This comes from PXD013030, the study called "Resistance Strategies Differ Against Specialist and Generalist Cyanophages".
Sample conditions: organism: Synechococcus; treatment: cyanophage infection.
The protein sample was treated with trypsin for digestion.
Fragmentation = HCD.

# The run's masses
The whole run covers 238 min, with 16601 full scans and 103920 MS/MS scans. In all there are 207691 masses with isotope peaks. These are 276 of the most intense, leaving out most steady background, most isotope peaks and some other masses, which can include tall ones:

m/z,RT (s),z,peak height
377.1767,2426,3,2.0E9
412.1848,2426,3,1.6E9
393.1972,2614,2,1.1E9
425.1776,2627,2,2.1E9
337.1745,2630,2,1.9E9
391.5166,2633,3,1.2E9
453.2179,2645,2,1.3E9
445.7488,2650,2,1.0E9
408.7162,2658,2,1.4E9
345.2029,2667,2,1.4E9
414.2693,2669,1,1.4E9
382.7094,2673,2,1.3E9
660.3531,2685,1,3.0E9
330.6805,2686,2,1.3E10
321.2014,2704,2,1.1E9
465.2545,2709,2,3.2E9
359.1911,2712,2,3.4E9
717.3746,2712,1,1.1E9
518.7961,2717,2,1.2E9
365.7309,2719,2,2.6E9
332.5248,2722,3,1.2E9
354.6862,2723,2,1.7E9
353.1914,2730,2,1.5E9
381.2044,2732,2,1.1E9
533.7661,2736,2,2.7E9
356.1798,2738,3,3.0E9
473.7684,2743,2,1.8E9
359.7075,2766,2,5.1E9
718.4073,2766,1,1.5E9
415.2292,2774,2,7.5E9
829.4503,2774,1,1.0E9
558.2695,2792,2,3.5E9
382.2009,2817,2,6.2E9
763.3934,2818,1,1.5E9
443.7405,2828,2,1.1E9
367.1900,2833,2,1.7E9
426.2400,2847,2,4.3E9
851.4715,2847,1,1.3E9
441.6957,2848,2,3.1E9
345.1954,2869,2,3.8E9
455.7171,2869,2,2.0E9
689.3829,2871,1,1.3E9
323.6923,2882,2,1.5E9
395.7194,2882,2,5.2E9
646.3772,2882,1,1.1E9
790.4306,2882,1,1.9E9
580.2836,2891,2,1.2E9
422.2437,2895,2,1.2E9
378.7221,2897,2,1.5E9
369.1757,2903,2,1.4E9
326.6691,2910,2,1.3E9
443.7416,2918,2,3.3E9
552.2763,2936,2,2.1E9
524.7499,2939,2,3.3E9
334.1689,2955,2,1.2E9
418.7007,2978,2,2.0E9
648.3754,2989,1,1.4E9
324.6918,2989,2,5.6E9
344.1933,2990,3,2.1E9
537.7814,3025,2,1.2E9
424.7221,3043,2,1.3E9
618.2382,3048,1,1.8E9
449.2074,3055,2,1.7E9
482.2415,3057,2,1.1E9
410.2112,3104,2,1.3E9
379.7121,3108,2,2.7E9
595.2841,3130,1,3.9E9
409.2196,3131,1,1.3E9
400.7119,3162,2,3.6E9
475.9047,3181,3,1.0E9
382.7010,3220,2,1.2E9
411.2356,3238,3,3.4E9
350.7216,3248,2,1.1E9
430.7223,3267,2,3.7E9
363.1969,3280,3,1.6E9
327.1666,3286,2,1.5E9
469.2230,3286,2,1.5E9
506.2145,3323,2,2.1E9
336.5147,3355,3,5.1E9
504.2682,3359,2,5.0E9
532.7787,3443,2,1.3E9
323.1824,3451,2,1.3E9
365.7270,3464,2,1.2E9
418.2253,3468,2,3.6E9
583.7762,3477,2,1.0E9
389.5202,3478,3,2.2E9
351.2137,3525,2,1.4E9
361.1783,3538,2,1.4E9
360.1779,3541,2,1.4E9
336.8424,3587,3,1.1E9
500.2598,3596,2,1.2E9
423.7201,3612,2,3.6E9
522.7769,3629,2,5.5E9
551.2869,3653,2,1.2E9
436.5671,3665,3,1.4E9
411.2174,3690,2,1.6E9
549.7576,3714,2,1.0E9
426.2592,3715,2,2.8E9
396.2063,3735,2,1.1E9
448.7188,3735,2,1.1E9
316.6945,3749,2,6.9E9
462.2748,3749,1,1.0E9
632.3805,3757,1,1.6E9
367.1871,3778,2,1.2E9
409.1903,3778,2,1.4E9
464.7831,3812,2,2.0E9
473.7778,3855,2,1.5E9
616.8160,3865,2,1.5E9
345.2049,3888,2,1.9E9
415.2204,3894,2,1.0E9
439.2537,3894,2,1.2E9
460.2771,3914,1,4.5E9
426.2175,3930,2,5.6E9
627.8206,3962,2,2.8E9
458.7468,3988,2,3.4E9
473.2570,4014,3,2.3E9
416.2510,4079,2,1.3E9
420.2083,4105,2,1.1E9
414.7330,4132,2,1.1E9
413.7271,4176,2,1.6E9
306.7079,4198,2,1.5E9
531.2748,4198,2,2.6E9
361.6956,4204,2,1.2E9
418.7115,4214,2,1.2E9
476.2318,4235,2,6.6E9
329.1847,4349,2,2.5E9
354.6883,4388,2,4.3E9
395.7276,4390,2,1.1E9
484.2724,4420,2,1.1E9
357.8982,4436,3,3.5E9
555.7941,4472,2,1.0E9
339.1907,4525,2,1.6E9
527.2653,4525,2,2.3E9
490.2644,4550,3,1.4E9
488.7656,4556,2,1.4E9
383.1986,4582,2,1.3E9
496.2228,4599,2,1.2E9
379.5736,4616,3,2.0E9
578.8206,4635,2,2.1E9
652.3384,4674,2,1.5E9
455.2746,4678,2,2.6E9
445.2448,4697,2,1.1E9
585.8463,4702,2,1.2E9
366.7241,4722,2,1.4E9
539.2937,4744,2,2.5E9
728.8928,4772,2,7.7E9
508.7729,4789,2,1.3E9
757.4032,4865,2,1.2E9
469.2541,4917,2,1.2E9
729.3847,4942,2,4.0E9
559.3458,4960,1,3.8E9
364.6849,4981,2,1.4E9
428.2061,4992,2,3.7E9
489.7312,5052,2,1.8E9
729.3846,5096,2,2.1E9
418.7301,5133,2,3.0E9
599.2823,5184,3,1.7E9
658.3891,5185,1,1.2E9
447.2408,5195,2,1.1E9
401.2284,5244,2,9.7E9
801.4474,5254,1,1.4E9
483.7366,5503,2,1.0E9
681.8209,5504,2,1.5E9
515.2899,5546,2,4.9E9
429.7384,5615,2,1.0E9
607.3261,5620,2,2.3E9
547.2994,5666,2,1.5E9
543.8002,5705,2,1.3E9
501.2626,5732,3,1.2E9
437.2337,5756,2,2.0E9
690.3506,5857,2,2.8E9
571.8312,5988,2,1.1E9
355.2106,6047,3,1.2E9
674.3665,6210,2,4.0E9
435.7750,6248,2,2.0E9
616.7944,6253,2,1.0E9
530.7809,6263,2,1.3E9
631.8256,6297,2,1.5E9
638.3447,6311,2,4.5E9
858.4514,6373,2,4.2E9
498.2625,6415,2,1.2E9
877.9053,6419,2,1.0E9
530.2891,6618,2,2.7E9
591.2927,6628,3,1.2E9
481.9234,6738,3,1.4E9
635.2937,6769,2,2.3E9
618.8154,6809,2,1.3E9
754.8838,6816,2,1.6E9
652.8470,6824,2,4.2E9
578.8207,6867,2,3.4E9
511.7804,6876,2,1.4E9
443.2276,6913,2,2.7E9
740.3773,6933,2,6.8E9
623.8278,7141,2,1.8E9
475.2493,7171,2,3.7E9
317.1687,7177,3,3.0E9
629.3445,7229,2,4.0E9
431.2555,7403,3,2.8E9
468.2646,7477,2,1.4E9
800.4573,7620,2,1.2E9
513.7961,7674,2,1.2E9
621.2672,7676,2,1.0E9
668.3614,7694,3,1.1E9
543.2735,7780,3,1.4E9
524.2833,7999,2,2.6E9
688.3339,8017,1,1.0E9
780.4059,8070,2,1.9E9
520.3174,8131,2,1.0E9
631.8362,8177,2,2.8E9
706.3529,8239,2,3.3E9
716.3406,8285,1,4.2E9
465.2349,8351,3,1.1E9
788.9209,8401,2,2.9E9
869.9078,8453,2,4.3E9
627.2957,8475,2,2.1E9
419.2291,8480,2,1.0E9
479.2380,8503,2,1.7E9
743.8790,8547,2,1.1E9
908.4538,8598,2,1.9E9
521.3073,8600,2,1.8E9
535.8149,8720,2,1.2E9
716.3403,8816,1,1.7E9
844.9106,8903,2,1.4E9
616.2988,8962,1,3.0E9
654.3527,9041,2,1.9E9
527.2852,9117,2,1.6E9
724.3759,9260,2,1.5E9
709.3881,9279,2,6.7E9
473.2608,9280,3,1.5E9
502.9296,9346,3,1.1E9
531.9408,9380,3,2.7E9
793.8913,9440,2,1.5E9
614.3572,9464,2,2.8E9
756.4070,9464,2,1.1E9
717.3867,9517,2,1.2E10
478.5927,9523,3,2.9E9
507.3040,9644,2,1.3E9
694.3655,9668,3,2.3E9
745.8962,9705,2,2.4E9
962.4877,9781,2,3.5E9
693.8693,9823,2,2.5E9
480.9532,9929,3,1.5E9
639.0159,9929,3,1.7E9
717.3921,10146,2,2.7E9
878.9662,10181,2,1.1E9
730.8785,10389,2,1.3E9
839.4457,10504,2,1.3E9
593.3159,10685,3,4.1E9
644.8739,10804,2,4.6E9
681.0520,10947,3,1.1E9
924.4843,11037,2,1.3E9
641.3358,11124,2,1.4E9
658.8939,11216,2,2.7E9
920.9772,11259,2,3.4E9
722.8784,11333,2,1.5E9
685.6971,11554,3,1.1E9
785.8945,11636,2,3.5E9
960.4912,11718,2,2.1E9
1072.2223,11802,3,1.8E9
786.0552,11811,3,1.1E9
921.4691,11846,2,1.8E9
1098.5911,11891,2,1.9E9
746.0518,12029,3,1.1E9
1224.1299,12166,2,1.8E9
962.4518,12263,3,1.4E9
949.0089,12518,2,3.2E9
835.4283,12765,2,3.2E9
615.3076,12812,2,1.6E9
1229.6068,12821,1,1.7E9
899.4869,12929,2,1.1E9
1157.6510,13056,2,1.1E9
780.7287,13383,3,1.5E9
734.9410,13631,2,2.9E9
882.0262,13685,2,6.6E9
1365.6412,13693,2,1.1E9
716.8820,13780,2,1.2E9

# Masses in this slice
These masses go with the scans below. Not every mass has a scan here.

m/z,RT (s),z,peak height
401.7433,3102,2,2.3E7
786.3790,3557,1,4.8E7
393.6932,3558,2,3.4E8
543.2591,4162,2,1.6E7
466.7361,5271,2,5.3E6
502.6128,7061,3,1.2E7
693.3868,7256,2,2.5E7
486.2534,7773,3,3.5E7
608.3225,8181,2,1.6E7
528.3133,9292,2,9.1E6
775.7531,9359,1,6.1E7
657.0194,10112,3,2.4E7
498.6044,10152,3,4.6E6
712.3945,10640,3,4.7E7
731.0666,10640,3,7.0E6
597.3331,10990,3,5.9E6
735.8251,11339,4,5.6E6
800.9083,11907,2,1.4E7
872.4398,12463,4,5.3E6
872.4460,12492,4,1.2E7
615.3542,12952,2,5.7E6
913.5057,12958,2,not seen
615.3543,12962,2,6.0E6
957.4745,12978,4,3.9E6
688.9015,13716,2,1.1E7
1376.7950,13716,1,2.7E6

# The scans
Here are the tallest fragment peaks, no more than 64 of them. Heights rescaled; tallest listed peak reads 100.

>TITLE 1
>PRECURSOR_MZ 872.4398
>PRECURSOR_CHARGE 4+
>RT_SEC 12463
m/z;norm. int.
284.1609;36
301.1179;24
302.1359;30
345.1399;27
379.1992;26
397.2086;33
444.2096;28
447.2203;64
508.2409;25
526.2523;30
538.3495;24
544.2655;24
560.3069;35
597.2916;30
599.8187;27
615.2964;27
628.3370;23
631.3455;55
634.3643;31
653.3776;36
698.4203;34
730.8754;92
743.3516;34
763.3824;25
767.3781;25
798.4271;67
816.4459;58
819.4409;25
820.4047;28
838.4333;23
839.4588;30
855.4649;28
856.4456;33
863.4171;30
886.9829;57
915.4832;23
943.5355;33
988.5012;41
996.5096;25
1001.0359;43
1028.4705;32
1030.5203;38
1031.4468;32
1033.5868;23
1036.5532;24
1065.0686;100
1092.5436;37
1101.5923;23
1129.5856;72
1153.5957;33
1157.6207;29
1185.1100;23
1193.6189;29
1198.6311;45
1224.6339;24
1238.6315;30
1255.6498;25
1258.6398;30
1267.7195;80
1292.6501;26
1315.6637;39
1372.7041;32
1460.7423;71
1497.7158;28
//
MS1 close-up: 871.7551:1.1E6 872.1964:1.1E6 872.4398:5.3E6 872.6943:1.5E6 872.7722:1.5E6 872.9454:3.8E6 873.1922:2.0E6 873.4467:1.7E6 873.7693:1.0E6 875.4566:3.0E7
Identified fragments:
538.35  y_4
653.38  y_5 +D
1267.72  y_11
634.36  y_11(2+)
698.42  y_12(2+) +K
886.98  y_15(2+) +MM[Oxidation]V
943.54  y_16(2+) +I
1001.04  y_17(2+) +D
1036.55  y_18(2+) +A
1065.07  y_19(2+) +G
1129.59  y_20(2+) +E
1193.62  y_21(2+) +Q
1315.66  y_23(2+) +DE
544.27  b_5
615.30  b_6 +A
743.35  b_7 +Q
856.45  b_8 +L
1185.11  y_21-NH3(2+)
397.21  b_4-H2O
526.25  b_5-H2O
597.29  b_6-H2O
838.43  b_8-H2O
302.14  internal-TEA
Possible identities: {"EAITEAQLDEQEGADIMM[Oxidation]VKPGLAYLDIIHR selected as M+1": "about even, 55%", "EAITEAQLDEQEGADIM[Oxidation]MVKPGLAYLDIIHR selected as M+1": "about even, 40%"}

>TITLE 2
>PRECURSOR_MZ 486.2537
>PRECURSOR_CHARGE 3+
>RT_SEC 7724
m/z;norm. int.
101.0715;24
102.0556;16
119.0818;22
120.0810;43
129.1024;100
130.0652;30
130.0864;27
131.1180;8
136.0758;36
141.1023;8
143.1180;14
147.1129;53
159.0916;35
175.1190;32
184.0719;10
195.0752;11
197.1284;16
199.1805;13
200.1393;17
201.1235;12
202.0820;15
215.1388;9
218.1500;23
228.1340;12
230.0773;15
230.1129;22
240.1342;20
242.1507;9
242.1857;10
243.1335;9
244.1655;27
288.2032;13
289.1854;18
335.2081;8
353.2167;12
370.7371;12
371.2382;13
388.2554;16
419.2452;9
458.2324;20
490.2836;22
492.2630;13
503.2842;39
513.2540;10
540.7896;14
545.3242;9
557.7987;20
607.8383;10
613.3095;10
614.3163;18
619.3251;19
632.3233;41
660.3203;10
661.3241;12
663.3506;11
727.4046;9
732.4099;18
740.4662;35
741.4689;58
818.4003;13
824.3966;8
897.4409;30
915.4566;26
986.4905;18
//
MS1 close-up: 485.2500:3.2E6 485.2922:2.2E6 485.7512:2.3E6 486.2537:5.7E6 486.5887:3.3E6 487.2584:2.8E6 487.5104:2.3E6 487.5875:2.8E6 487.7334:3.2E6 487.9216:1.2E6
Identified fragments:
147.11  y_1 +K
218.15  y_2 +A
289.19  y_3 +A
388.26  y_4 +V
503.28  y_5 +D
632.32  y_6 +E
818.40  y_7 +W
915.46  y_8 +P
458.23  y_8(2+)
986.49  y_9 +A
557.80  y_10(2+) +K
230.08  b_2 +ND
129.10  y_1-H2O
130.09  y_1-NH3
200.14  y_2-H2O
201.12  y_2-NH3
614.32  y_6-H2O
897.44  y_8-H2O
202.08  a_2
242.15  internal-VAA
102.06  Imm-E
159.09  Imm-W
Possible identities: {"NDLKAPWEDVAAK": "almost certain, 99%"}

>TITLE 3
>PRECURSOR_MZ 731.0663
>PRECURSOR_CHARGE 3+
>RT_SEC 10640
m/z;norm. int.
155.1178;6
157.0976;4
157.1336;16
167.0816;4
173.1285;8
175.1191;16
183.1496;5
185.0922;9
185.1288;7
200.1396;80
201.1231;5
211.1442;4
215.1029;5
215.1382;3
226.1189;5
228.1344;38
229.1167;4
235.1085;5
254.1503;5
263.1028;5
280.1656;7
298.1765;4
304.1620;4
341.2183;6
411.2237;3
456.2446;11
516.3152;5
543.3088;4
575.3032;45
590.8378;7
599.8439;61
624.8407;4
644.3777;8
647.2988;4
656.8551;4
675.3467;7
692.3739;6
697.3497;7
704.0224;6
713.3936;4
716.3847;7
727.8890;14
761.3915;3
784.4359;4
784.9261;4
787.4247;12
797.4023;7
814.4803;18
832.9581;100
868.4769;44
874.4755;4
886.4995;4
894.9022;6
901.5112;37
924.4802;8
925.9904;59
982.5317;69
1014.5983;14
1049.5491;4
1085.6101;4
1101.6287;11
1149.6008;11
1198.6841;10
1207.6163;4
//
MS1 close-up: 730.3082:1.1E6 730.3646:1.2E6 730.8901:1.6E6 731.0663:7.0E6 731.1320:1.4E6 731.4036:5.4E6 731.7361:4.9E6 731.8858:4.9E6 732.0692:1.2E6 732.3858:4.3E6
Identified fragments: nothing assigned
Possible identities: no reliable match

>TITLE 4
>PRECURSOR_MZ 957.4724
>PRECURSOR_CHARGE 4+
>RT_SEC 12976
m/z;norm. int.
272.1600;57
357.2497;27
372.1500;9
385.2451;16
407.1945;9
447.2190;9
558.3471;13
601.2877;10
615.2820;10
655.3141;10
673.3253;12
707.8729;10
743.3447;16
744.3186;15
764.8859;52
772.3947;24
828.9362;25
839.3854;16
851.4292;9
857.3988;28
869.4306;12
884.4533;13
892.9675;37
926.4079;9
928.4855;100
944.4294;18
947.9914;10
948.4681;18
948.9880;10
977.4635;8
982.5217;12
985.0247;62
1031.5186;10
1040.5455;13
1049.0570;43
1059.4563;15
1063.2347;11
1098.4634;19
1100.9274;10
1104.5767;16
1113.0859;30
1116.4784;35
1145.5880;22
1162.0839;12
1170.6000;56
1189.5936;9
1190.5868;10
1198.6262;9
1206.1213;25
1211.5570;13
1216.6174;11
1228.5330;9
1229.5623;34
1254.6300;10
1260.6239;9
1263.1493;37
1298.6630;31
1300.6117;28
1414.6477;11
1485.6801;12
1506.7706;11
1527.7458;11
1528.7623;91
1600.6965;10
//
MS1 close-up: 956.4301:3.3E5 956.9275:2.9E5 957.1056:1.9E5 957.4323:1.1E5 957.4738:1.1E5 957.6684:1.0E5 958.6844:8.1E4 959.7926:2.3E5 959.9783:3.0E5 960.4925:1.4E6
Identified fragments:
558.35  y_4
707.87  y_12(2+)
772.39  y_13(2+) +E
828.94  y_14(2+) +L
892.97  y_15(2+) +Q
928.49  y_16(2+) +A
985.02  y_17(2+) +L
1049.06  y_18(2+) +Q
1113.09  y_19(2+) +Q
1170.60  y_20(2+) +D
1206.12  y_21(2+) +A
1263.15  y_22(2+) +N
1298.66  y_23(2+) +A
1189.59  y_32(3+)
615.28  b_5
744.32  b_6 +E
857.40  b_7 +I
944.43  b_8 +S
1059.46  b_9 +N[Deamidated]
1116.48  b_10 +G
1229.56  b_11 +I
1300.61  b_12 +A
1414.65  b_13 +N
1485.68  b_14 +A
743.34  b_14(2+)
1600.70  b_15 +D
884.45  y_15-NH3(2+)
1040.55  y_18-NH3(2+)
1104.58  y_19-NH3(2+)
1162.08  y_20-NH3(2+)
1254.63  y_22-NH3(2+)
839.39  b_7-H2O
1098.46  b_10-H2O
1211.56  b_11-H2O
372.15  internal-DQQ
Possible identities: {"EEAEREISN[Deamidated]GIANADQQLAQLEQEGQTVVDQVRR selected as M+2": "highly likely, 90%"}

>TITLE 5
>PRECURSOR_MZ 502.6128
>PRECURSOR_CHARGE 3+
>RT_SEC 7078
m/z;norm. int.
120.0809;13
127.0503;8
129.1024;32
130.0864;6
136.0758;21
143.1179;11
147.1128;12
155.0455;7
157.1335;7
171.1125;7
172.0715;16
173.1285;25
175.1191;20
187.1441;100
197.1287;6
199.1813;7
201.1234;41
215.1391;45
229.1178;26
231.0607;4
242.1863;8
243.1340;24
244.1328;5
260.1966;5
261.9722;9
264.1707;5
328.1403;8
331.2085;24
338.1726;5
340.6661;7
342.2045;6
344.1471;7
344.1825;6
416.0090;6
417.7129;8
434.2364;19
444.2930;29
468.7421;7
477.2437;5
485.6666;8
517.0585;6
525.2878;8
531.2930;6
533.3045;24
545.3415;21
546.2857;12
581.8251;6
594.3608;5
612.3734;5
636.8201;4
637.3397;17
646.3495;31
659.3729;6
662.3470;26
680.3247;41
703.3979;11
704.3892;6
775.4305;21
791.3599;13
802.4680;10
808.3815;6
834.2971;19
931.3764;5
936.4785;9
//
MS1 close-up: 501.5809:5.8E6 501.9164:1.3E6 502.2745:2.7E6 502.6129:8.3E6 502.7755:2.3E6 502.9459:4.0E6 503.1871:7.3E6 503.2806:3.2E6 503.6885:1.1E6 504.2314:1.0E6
Identified fragments:
147.11  y_1 +K
680.32  y_6
340.67  y_6(2+)
808.38  y_7 +Q
936.48  y_8 +K
468.74  y_8(2+)
525.29  y_9(2+) +L
581.83  y_10(2+) +L
646.35  y_11(2+) +E
215.14  b_2 +TL
344.18  b_3 +E
129.10  y_1-H2O
130.09  y_1-NH3
791.36  y_7-NH3
637.34  y_11-H2O(2+)
197.13  b_2-H2O
187.14  a_2
136.08  Imm-Y
Possible identities: {"TLELLKQPGSYEK": "almost certain, 99%"}

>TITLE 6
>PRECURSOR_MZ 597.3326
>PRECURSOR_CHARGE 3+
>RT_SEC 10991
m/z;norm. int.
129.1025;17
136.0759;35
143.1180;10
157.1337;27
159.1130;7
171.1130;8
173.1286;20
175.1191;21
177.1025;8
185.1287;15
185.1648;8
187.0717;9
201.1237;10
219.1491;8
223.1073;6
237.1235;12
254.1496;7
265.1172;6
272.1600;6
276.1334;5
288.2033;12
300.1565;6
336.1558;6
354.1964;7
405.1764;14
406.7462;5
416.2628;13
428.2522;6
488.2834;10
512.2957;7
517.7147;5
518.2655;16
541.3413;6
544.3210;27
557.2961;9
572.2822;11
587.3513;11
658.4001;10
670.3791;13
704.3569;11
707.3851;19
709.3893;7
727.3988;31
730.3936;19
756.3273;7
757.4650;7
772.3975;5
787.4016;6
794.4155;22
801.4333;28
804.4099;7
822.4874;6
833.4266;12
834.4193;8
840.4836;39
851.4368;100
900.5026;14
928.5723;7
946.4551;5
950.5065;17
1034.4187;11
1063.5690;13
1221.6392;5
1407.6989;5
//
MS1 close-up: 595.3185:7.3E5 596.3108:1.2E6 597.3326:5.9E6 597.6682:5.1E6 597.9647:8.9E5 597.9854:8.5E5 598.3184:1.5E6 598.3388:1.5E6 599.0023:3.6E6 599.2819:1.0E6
Identified fragments:
175.12  y_1 +R
288.20  y_2 +L
416.26  y_3 +Q
544.32  y_4 +Q
707.39  y_5 +Y
354.20  y_5(2+)
794.42  y_6 +S
851.44  y_7 +G
950.51  y_8 +V
171.11  b_2 +GL
428.25  b_4 +KE
727.40  b_7 +LGE
840.48  b_8 +L
833.43  y_7-H2O
834.42  y_7-NH3
801.43  y_14-H2O(2+)
709.39  b_7-H2O
143.12  a_2
187.07  internal-GE
300.16  internal-ELG
136.08  Imm-Y
Possible identities: {"GLKELGELVGSYQQLR": "almost certain, 99%"}

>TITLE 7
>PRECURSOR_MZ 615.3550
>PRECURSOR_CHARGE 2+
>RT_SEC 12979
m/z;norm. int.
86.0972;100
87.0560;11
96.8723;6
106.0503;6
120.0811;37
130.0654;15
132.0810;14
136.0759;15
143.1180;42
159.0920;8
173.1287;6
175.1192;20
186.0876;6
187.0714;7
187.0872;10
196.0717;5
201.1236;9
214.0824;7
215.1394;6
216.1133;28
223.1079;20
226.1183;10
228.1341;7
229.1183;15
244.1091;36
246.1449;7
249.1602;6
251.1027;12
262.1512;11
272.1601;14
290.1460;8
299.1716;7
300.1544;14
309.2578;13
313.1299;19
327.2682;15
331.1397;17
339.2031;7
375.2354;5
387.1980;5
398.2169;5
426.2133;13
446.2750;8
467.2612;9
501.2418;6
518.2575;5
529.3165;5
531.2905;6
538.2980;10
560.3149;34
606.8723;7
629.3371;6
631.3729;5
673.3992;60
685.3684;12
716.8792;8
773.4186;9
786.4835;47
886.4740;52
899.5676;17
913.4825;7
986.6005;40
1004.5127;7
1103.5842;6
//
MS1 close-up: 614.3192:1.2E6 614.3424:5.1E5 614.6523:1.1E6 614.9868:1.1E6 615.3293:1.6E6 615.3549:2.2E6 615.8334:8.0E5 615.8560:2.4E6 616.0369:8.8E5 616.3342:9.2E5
Identified fragments:
175.12  y_1 +R
262.15  y_2 +S
375.24  y_3 +L
446.28  y_4 +A
560.31  y_5 +N
673.40  y_6 +L
786.48  y_7 +L
899.57  y_8 +L
986.60  y_9 +S
244.11  b_2 +GW
331.14  b_3 +S
313.13  b_3-H2O
426.21  b_4-H2O
216.11  a_2
173.13  internal-SL-CO
186.09  internal-NA
201.12  internal-SL
228.13  internal-LN
272.16  internal-ALS
299.17  internal-LNA
86.10  Imm-L/I
87.06  Imm-N
159.09  Imm-W
Possible identities: {"GWSLLLNALSR": "almost certain, 99%"}

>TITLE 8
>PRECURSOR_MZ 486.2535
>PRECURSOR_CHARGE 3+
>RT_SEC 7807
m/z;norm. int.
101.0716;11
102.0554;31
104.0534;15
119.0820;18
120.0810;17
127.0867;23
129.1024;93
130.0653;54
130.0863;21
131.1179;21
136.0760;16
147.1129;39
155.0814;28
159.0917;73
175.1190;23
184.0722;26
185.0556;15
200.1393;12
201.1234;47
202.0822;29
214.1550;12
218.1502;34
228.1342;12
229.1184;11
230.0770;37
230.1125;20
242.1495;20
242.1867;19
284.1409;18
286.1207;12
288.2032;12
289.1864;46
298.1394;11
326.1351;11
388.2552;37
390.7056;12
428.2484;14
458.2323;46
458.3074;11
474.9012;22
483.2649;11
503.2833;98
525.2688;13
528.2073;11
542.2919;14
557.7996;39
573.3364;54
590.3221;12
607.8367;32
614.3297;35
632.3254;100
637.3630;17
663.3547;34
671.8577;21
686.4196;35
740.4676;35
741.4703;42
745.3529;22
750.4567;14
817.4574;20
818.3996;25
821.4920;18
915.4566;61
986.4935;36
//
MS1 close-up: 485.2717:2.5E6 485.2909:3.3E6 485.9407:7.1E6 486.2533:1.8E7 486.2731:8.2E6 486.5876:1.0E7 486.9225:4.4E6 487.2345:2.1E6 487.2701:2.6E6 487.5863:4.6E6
Same precursor as scan 2. Recurring here: that scan's y_4, y_5, y_6, y_7, y_8, y_8(2+), y_9 and y_10(2+).
Identified fragments:
147.11  y_1 +K
218.15  y_2 +A
289.19  y_3 +A
388.26  y_4 +V
503.28  y_5 +D
632.33  y_6 +E
818.40  y_7 +W
915.46  y_8 +P
458.23  y_8(2+)
986.49  y_9 +A
557.80  y_10(2+) +K
671.86  y_12(2+) +DL
230.08  b_2 +ND
542.29  b_5 +LKA
129.10  y_1-H2O
130.09  y_1-NH3
200.14  y_2-H2O
201.12  y_2-NH3
326.14  b_3-NH3
525.27  b_5-NH3
202.08  a_2
229.12  internal-DL
242.15  internal-VAA
242.19  internal-LK
284.14  internal-PW
428.25  internal-DLKA
528.21  internal-PWED
102.06  Imm-E
159.09  Imm-W
Possible identities: {"NDLKAPWEDVAAK": "almost certain, 99%"}

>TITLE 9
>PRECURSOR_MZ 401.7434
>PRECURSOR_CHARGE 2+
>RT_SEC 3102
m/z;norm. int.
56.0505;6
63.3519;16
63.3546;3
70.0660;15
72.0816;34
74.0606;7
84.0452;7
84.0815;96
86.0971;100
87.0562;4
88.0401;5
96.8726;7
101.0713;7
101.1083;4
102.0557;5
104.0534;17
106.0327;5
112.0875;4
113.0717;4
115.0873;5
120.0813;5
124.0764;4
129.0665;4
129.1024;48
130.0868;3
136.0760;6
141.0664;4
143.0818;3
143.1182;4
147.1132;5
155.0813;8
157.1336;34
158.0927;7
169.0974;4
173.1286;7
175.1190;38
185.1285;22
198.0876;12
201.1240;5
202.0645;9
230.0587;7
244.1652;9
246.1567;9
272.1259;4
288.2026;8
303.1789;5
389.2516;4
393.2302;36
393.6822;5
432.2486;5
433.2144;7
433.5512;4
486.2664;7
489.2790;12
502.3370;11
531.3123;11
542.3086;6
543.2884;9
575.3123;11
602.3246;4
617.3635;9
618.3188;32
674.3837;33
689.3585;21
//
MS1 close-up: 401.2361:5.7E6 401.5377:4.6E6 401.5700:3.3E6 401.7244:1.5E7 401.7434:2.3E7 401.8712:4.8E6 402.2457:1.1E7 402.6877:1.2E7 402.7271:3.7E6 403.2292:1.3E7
Identified fragments:
175.12  y_1 +R
389.25  y_3 +IT
502.34  y_4 +L
617.36  y_5 +D
674.38  y_6 +G
158.09  y_1-NH3
169.10  b_2-NH3
101.11  a_1
393.23  precursor-NH3(2+)
74.06  Imm-T
84.08  Imm-K-NH3
86.10  Imm-L/I
88.04  Imm-D
112.09  Imm-R-NH3
Possible identities: {"KGDLITR": "almost certain, 98%"}

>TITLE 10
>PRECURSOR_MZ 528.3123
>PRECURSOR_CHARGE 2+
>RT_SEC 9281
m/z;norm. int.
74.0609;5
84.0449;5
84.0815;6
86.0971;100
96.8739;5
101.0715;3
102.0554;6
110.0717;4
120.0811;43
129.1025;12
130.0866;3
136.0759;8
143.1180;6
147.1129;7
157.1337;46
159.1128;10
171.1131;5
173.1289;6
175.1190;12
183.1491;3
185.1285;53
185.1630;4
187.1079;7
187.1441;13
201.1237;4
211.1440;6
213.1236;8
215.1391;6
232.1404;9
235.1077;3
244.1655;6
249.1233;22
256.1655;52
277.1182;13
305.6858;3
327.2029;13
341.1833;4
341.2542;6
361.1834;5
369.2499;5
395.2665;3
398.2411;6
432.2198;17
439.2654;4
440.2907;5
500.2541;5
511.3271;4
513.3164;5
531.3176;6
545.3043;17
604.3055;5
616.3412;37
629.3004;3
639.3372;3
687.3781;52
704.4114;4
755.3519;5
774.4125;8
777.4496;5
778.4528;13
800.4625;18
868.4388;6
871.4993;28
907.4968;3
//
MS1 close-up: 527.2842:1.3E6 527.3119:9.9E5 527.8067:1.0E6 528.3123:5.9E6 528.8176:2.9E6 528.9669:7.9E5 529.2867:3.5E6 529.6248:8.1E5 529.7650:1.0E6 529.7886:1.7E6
Identified fragments:
175.12  y_1 +R
232.14  y_2 +G
361.18  y_3 +E
432.22  y_4 +A
545.30  y_5 +L
616.34  y_6 +A
687.38  y_7 +A
800.46  y_8 +L
871.50  y_9 +A
185.13  b_2 +AL
256.17  b_3 +A
369.25  b_4 +L
440.29  b_5 +A
511.33  b_6 +A
157.13  a_2
341.25  a_4
327.20  internal-ALAA
84.04  Imm-E-H2O
86.10  Imm-L/I
102.06  Imm-E
Possible identities: {"ALALAALAEGR": "highly likely, 90%"}

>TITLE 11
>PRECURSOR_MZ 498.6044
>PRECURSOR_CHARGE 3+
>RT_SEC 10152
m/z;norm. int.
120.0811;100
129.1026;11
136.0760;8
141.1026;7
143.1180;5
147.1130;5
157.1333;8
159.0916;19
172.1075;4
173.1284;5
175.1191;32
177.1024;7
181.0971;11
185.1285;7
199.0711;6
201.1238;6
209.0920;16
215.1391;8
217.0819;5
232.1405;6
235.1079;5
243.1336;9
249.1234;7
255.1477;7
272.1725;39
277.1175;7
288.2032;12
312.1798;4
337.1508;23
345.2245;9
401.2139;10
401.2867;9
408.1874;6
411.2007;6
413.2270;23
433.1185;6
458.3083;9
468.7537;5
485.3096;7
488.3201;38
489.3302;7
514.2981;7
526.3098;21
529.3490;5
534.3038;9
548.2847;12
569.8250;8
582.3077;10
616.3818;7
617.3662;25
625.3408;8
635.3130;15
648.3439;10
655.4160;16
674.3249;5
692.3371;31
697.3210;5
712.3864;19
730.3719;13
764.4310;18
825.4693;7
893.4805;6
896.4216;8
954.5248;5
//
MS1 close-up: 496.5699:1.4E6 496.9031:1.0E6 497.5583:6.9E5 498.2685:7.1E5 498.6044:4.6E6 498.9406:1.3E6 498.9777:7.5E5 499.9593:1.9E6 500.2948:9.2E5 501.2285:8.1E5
Identified fragments:
175.12  y_1 +R
288.20  y_2 +L
401.29  y_3 +L
488.32  y_4 +S
617.37  y_5 +E
764.43  y_6 +F
893.48  y_7 +E
401.21  b_4
514.30  b_5 +L
730.37  b_7 +SE
120.08  Imm-F
Possible identities: {"SKANLSEFESLLR": "almost certain, 99%"}

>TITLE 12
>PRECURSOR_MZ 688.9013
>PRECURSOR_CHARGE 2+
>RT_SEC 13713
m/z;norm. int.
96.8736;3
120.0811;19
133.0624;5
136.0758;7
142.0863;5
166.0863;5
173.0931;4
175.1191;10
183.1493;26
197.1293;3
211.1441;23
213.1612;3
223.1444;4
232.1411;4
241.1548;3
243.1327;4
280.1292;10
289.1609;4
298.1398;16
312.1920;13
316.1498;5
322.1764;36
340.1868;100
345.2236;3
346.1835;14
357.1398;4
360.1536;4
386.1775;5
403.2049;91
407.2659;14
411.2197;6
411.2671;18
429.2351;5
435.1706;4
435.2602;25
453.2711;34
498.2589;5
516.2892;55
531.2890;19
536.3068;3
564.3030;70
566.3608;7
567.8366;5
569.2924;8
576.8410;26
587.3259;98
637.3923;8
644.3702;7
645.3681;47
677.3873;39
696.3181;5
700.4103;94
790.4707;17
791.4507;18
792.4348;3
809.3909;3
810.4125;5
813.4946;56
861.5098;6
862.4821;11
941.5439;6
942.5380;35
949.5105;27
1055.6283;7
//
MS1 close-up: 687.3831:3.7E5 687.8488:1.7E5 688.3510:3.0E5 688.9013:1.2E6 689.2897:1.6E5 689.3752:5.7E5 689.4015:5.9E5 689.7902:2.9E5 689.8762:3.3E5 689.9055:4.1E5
Identified fragments:
175.12  y_1 +R
289.16  y_2 +N
346.18  y_3 +G
403.20  y_4 +G
516.29  y_5 +L
587.33  y_6 +A
700.41  y_7 +L
813.49  y_8 +L
942.54  y_9 +E
1055.63  y_10 +L
576.84  y_11(2+) +P
322.18  b_3 +[Gln->pyro-Glu]-QLP
435.26  b_4 +L
564.30  b_5 +E
677.39  b_6 +L
790.47  b_7 +L
861.51  b_8 +A
386.18  y_4-NH3
567.84  y_11-H2O(2+)
197.13  a_2
407.27  a_4
536.31  a_5
183.15  internal-LP-CO
211.14  internal-LP
243.13  internal-LE
340.19  internal-PLE
453.27  internal-LPLE
637.39  internal-PLELLA
Possible identities: {"[Gln->pyro-Glu]-QLPLELLALGGNR": "almost certain, 99%"}

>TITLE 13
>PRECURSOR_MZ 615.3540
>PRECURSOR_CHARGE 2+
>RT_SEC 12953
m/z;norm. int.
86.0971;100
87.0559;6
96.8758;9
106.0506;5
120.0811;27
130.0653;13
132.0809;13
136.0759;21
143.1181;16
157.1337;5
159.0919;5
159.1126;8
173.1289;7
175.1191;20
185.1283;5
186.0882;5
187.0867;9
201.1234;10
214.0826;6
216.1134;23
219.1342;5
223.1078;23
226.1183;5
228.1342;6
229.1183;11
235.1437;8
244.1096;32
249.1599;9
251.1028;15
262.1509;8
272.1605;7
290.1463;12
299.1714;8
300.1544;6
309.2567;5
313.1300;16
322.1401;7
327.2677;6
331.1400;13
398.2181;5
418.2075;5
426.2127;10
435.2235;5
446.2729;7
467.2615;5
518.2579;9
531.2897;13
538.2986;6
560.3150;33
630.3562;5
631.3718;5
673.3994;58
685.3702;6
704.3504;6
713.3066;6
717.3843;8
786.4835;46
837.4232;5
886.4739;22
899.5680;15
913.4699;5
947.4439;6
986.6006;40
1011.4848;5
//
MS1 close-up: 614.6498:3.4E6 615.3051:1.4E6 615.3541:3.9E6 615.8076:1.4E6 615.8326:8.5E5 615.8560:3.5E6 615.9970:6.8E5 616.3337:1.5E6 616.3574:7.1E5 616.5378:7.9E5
The same precursor as scan 7 and at about the same time. The peaks in common include scan 7's y_1, y_2, y_4, y_5, y_6, y_7, y_8 and y_9.
Identified fragments:
175.12  y_1 +R
262.15  y_2 +S
446.27  y_4 +AL
560.32  y_5 +N
673.40  y_6 +L
786.48  y_7 +L
899.57  y_8 +L
986.60  y_9 +S
244.11  b_2 +GW
331.14  b_3 +S
313.13  b_3-H2O
426.21  b_4-H2O
216.11  a_2
157.13  internal-AL-CO
173.13  internal-SL-CO
185.13  internal-AL
186.09  internal-NA
201.12  internal-SL
228.13  internal-LN
272.16  internal-ALS
299.17  internal-LNA
86.10  Imm-L/I
87.06  Imm-N
159.09  Imm-W
Possible identities: {"GWSLLLNALSR": "almost certain, 99%"}
Likely interfering peptide: YVSYALLAGDASVLQDR (3+), giving y_2 290.15, y_3 418.21, y_4 531.29, y_5 630.36, y_6 717.38

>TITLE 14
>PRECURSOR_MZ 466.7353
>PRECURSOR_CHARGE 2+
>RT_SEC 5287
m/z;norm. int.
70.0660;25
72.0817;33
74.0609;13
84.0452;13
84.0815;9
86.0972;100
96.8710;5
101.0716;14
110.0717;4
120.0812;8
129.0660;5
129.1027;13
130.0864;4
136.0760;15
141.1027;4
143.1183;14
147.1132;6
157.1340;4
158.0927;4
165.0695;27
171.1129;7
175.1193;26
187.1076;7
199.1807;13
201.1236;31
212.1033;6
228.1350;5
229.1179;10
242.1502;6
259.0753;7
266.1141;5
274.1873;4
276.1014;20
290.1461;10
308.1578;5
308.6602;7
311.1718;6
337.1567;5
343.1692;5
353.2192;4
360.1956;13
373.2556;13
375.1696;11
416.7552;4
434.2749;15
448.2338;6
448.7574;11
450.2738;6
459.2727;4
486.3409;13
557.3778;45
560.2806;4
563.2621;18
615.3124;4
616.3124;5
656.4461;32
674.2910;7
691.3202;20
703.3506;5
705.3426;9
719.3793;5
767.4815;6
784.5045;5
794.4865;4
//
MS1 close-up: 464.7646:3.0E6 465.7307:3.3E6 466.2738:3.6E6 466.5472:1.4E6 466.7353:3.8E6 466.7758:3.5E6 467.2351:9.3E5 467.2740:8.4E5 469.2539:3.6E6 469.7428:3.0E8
Identified fragments:
175.12  y_1 +R
448.23  y_3 +C[Carbamidomethyl]L
563.26  y_4 +D
691.32  y_5 +Q
129.07  b_2 +AG
242.15  b_3 +L
158.09  y_1-NH3
674.29  y_5-NH3
337.16  y_5-H2O(2+)
101.07  a_2
84.05  Imm-Q-NH3
86.10  Imm-L/I
Possible identities: {"AGLQDC[Carbamidomethyl]LR": "almost certain, 98%"}
Likely interfering peptide: M[Oxidation]QVAIVVR (2+), giving y_2 274.19, b_2 276.10, y_3 373.26, b_3 375.17, y_4 486.34, y_5 557.38, y_6 656.45, y_7 784.50

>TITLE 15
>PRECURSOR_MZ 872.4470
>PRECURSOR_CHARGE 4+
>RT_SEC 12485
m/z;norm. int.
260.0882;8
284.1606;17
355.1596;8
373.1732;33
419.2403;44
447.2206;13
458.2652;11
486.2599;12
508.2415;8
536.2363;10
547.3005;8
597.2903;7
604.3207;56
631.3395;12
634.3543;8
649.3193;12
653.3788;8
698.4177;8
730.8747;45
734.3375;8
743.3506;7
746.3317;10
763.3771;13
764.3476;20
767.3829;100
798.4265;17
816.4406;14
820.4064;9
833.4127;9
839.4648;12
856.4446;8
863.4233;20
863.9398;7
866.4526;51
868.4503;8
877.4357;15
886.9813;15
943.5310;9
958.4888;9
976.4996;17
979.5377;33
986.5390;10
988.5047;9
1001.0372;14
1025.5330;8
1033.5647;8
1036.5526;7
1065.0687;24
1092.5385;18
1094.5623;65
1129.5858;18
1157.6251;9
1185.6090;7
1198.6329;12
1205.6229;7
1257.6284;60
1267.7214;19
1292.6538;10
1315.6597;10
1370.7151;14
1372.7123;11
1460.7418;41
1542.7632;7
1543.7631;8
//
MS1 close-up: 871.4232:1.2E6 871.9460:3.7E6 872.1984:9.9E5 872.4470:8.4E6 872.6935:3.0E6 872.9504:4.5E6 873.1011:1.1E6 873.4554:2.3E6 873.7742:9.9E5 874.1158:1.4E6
Identified fragments:
653.38  y_5
1267.72  y_11
634.35  y_11(2+)
698.42  y_12(2+) +K
886.98  y_15(2+) +MM[Oxidation]V
943.53  y_16(2+) +I
1001.04  y_17(2+) +D
1036.55  y_18(2+) +A
1065.07  y_19(2+) +G
1129.59  y_20(2+) +E
1315.66  y_23(2+) +DEQ
877.44  y_23(3+)
743.35  b_7
856.44  b_8 +L
597.29  b_6-H2O
Possible identities: {"EAITEAQLDEQEGADIMM[Oxidation]VKPGLAYLDIIHR selected as M+1": "about even, 50%", "EAITEAQLDEQEGADIM[Oxidation]MVKPGLAYLDIIHR selected as M+1": "about even, 40%"}

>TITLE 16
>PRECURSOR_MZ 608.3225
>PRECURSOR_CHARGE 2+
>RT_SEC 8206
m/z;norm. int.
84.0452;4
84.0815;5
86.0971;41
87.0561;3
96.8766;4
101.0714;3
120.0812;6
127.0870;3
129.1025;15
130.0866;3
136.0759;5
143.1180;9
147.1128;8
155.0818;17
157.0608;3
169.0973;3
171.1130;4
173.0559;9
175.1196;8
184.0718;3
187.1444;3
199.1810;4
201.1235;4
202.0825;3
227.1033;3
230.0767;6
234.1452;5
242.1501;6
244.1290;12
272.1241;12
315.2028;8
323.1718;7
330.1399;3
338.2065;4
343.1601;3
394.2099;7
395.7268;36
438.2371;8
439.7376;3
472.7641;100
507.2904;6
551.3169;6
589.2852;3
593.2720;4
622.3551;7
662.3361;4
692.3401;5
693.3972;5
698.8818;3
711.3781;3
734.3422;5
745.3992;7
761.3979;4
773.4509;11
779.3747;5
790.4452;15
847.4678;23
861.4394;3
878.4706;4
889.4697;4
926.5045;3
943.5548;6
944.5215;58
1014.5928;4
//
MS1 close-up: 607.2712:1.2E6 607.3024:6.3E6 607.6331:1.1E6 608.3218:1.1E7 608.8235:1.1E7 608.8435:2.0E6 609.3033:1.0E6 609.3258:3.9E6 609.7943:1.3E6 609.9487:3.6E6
Identified fragments:
147.11  y_1 +K
234.15  y_2 +S
438.24  y_4 +GF
551.32  y_5 +I
622.36  y_6 +A
693.40  y_7 +A
790.45  y_8 +P
395.73  y_8(2+)
847.47  y_9 +G
944.52  y_10 +P
472.76  y_10(2+)
173.06  b_2 +DG
272.12  b_3 +V
129.10  y_1-H2O
130.09  y_1-NH3
926.50  y_10-H2O
244.13  a_3
127.09  internal-PG-CO
143.12  internal-IG-CO
155.08  internal-PG
169.10  internal-PA
171.11  internal-IG
242.15  internal-AIG
323.17  internal-PGPA
394.21  internal-PGPAA
507.29  internal-PGPAAI
84.08  Imm-K-NH3
86.10  Imm-L/I
120.08  Imm-F
Possible identities: {"DGVPGPAAIGFSK": "almost certain, 99%"}

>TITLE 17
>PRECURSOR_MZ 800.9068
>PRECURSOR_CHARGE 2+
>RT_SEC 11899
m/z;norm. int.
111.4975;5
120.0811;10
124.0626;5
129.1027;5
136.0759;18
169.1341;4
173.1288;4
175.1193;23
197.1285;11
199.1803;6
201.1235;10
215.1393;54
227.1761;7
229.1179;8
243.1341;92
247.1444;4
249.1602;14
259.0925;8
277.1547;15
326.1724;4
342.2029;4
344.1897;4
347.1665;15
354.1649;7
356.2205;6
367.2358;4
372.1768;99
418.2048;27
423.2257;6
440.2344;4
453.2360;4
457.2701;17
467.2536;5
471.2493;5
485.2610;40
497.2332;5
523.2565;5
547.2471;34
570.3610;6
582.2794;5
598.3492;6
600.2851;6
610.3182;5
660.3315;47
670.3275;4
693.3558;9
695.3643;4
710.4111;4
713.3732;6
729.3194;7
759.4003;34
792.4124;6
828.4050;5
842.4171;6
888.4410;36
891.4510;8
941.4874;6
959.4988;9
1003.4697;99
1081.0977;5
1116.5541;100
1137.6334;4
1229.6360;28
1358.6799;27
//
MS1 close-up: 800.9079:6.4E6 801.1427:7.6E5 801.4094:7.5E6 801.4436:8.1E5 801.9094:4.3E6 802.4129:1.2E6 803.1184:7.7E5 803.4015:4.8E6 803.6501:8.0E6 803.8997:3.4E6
Identified fragments:
175.12  y_1 +R
347.17  y_3 +GD
418.20  y_4 +A
547.25  y_5 +E
660.33  y_6 +I
759.40  y_7 +V
888.44  y_8 +E
1003.47  y_9 +D
1116.55  y_10 +L
1229.64  y_11 +I
1358.68  y_12 +E
243.13  b_2 +LE
372.18  b_3 +E
485.26  b_4 +I
598.35  b_5 +L
713.37  b_6 +D
842.42  b_7 +E
941.49  b_8 +V
354.16  b_3-H2O
467.25  b_4-H2O
695.36  b_6-H2O
215.14  a_2
199.18  internal-IL-CO
201.12  internal-LD-CO
227.18  internal-IL
229.12  internal-LD
259.09  internal-EE
342.20  internal-ILD
356.22  internal-EIL
Possible identities: {"LEEILDEVIEAGDR": "almost certain, 99%"}

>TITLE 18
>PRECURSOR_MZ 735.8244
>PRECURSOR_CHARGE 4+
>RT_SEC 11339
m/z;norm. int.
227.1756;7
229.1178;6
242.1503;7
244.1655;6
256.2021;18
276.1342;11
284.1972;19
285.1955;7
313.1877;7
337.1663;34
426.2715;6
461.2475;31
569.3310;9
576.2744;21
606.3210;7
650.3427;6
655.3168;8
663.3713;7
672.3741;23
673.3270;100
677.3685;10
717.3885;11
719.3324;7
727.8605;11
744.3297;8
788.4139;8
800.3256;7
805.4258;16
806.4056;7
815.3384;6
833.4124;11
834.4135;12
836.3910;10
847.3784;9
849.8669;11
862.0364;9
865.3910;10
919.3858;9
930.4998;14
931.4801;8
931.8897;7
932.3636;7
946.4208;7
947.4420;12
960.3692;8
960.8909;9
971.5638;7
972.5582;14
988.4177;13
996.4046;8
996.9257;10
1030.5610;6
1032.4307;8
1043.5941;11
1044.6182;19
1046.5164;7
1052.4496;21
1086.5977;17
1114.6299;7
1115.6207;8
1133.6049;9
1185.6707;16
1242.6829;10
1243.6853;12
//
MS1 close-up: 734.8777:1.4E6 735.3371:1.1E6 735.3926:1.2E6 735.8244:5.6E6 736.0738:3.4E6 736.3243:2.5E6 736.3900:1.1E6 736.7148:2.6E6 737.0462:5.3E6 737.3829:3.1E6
Identified fragments: nothing assigned
Possible identities: unassigned

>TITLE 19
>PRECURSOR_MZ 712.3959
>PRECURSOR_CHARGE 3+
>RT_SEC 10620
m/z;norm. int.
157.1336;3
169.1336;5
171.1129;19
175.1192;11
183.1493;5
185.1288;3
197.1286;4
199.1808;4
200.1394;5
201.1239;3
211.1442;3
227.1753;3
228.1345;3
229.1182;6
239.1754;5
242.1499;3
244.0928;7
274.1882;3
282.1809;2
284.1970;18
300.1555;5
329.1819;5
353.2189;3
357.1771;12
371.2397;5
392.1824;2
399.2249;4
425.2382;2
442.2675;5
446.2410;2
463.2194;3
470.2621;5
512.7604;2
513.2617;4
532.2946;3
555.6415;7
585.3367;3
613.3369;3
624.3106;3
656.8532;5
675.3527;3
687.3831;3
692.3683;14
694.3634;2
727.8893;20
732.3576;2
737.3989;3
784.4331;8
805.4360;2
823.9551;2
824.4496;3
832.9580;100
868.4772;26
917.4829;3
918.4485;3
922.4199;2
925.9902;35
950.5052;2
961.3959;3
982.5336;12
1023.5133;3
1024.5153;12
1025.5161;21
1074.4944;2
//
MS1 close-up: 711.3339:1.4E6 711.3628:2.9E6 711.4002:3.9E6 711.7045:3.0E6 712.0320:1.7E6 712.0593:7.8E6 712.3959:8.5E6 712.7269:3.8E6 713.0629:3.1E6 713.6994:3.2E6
Identified fragments:
175.12  y_1 +R
613.34  y_11(2+)
656.85  y_12(2+) +S
692.37  y_13(2+) +A
727.89  y_14(2+) +A
784.43  y_15(2+) +I
832.96  y_16(2+) +P
868.48  y_17(2+) +A
925.99  y_18(2+) +D
982.53  y_19(2+) +L
171.11  b_2 +GL
284.20  b_3 +L
399.22  b_4 +D
470.26  b_5 +A
823.96  y_16-H2O(2+)
824.45  y_16-NH3(2+)
917.48  y_18-NH3(2+)
442.27  a_5
157.13  internal-IA-CO
183.15  internal-PI-CO
185.13  internal-IA
199.18  internal-LL-CO
201.12  internal-LD-CO
211.14  internal-PI
227.18  internal-LL
229.12  internal-LD
242.15  internal-QL
282.18  internal-API
300.16  internal-LDA
353.22  internal-APIA
Possible identities: {"GLLDAPIAASGAQLIAPERDR selected as M+1": "almost certain, 99%"}

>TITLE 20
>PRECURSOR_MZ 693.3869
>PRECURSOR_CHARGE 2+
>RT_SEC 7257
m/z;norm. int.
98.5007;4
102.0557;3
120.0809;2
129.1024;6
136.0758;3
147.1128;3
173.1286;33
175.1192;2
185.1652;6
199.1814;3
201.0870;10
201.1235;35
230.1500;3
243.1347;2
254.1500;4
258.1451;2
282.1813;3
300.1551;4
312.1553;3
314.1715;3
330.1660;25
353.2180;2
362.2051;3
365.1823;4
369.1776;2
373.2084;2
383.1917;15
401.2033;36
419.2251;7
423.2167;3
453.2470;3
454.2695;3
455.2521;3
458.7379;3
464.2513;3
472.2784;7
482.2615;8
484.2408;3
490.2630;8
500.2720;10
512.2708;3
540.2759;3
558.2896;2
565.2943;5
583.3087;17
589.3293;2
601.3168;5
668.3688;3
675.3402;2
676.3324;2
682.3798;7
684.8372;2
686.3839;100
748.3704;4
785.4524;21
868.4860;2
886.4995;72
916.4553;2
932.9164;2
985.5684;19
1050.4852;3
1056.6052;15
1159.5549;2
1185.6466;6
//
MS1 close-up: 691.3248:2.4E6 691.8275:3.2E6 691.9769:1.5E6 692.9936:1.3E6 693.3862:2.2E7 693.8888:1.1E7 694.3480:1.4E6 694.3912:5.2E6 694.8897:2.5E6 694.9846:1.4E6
Identified fragments:
147.11  y_1 +K
362.21  y_4 +GAS
419.23  y_5 +G
490.26  y_6 +A
589.33  y_7 +V
686.38  y_8 +P
785.45  y_9 +V
886.50  y_10 +T
985.57  y_11 +V
1056.61  y_12 +A
1185.65  y_13 +E
201.12  b_2 +SL
330.17  b_3 +E
401.20  b_4 +A
500.27  b_5 +V
601.32  b_6 +T
129.10  y_1-H2O
668.37  y_8-H2O
868.49  y_10-H2O
312.16  b_3-H2O
383.19  b_4-H2O
482.26  b_5-H2O
583.31  b_6-H2O
682.38  b_7-H2O
173.13  a_2
373.21  a_4
472.28  a_5
201.09  internal-EA
243.13  internal-LE
300.16  internal-EAV
314.17  internal-LEA
453.25  internal-PVAGGA
102.06  Imm-E
Possible identities: {"SLEAVTVPVAGGASK": "almost certain, 99%"}

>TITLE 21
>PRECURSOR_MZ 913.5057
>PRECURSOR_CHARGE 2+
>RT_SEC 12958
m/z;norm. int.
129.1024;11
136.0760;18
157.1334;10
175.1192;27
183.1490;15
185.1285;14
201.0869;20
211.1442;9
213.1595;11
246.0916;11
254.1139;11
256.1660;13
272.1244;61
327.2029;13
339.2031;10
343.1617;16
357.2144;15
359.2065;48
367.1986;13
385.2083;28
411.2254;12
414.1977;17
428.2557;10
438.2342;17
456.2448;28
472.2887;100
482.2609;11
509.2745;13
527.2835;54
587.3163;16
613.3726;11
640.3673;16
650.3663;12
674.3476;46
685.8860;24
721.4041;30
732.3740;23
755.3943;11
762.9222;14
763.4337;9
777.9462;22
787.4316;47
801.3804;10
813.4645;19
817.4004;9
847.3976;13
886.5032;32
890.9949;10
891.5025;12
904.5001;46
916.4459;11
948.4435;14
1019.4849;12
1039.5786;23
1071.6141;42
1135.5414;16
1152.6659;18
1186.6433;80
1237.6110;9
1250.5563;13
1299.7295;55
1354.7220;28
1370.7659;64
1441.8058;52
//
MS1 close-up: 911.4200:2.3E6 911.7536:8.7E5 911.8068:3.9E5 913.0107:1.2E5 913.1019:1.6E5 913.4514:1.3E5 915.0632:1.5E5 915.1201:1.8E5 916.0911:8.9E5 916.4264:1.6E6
Identified fragments:
175.12  y_1 +R
359.21  y_3 +PS
472.29  y_4 +L
587.32  y_5 +D
674.35  y_6 +S
787.43  y_7 +L
886.50  y_8 +V
1071.61  y_9 +K[Carbamidomethyl]
1186.64  y_10 +D
1299.73  y_11 +I
650.37  y_11(2+)
1370.77  y_12 +A
685.89  y_12(2+)
1441.81  y_13 +A
721.40  y_13(2+)
777.95  y_14(2+) +L
813.46  y_15(2+) +A
201.09  b_2 +EA
272.12  b_3 +A
385.21  b_4 +L
456.24  b_5 +A
527.28  b_6 +A
640.37  b_7 +I
755.39  b_8 +D
1039.58  b_10 +K[Carbamidomethyl]V
1152.67  b_11 +L
1354.72  b_13 +SD
254.11  b_3-H2O
367.20  b_4-H2O
438.23  b_5-H2O
509.27  b_6-H2O
357.21  a_4
904.50  precursor-H2O(2+)
157.13  internal-AL-CO
183.15  internal-LP-CO
185.13  internal-AL
211.14  internal-LP
213.16  internal-VL
256.17  internal-AAL
327.20  internal-AALA
Possible identities: {"EAALAAIDK[Carbamidomethyl]VLSDLPSR": "highly likely, 90%"}

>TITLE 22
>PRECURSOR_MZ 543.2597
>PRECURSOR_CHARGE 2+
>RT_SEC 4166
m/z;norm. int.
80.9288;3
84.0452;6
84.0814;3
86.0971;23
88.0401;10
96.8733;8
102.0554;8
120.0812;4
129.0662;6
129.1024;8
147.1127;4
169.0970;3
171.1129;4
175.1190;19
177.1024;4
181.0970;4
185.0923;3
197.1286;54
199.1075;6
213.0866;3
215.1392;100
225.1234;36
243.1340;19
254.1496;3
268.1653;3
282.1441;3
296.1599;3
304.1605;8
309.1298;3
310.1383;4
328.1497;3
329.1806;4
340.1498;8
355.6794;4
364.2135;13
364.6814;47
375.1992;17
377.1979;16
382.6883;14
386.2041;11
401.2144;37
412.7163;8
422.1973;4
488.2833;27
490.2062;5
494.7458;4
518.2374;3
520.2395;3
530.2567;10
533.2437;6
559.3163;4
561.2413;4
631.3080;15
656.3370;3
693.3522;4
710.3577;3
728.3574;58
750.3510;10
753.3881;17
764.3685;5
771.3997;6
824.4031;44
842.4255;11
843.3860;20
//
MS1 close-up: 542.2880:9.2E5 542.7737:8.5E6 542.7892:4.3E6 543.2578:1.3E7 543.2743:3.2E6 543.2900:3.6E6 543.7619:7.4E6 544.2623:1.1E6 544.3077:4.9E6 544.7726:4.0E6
Identified fragments:
175.12  y_1 +R
304.16  y_2 +E
401.21  y_3 +P
530.26  y_4 +E
631.31  y_5 +T
728.36  y_6 +P
364.68  y_6(2+)
843.39  y_7 +D
422.20  y_7(2+)
243.13  b_2 +EL
355.68  y_6-H2O(2+)
225.12  b_2-H2O
340.15  b_3-H2O
102.06  a_1
215.14  a_2
171.11  internal-PT-CO
181.10  internal-PT-H2O
185.09  internal-DP-CO
199.11  internal-PT
213.09  internal-DP
310.14  internal-PTE-H2O
328.15  internal-PTE
84.05  Imm-E-H2O
86.10  Imm-L/I
88.04  Imm-D
Possible identities: {"ELDPTEPER": "almost certain, 99%"}

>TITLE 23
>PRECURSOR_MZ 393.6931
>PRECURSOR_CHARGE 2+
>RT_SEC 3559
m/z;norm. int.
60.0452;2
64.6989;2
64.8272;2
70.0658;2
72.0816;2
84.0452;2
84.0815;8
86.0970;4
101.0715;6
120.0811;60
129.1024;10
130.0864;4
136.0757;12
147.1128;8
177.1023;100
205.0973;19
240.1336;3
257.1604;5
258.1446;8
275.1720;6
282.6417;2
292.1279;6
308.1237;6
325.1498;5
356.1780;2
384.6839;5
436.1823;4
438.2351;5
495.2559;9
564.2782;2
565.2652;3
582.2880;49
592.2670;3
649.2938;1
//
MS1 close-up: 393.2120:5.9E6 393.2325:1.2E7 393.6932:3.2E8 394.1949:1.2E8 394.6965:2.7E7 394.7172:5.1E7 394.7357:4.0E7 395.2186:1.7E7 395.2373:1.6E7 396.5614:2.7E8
Identified fragments:
147.11  y_1 +K
275.17  y_2 +Q
438.24  y_3 +Y
495.26  y_4 +G
582.29  y_5 +S
205.10  b_2 +GF
292.13  b_3 +S
129.10  y_1-H2O
130.09  y_1-NH3
257.16  y_2-H2O
258.14  y_2-NH3
564.28  y_5-H2O
565.27  y_5-NH3
282.64  y_5-H2O(2+)
356.18  y_6-H2O(2+)
177.10  a_2
384.68  precursor-H2O(2+)
308.12  internal-SGY
436.18  internal-SGYQ
60.05  Imm-S
84.05  Imm-Q-NH3
84.08  Imm-K-NH3
101.07  Imm-Q
120.08  Imm-F
136.08  Imm-Y
Possible identities: {"GFSGYQK": "almost certain, 99%"}

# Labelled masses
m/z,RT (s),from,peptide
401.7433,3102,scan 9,KGDLITR
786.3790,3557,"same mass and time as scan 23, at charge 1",GFSGYQK
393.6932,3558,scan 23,GFSGYQK
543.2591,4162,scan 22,ELDPTEPER
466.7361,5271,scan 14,AGLQDC[Carbamidomethyl]LR
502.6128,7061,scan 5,TLELLKQPGSYEK
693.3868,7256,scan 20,SLEAVTVPVAGGASK
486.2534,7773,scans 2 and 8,NDLKAPWEDVAAK
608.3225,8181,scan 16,DGVPGPAAIGFSK
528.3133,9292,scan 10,ALALAALAEGR
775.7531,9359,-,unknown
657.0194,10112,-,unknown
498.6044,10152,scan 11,SKANLSEFESLLR
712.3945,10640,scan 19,GLLDAPIAASGAQLIAPERDR selected as M+1
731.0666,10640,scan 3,unknown
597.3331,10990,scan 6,GLKELGELVGSYQQLR
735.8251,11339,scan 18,unknown
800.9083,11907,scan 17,LEEILDEVIEAGDR
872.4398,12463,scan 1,EAITEAQLDEQEGADIMM[Oxidation]VKPGLAYLDIIHR selected as M+1 (site uncertain)
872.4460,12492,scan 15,EAITEAQLDEQEGADIMM[Oxidation]VKPGLAYLDIIHR selected as M+1 (site uncertain)
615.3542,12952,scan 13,GWSLLLNALSR
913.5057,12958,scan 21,EAALAAIDK[Carbamidomethyl]VLSDLPSR
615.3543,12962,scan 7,GWSLLLNALSR
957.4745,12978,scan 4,EEAEREISN[Deamidated]GIANADQQLAQLEQEGQTVVDQVRR selected as M+2
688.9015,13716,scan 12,[Gln->pyro-Glu]-QLPLELLALGGNR
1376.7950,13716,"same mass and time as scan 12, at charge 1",[Gln->pyro-Glu]-QLPLELLALGGNR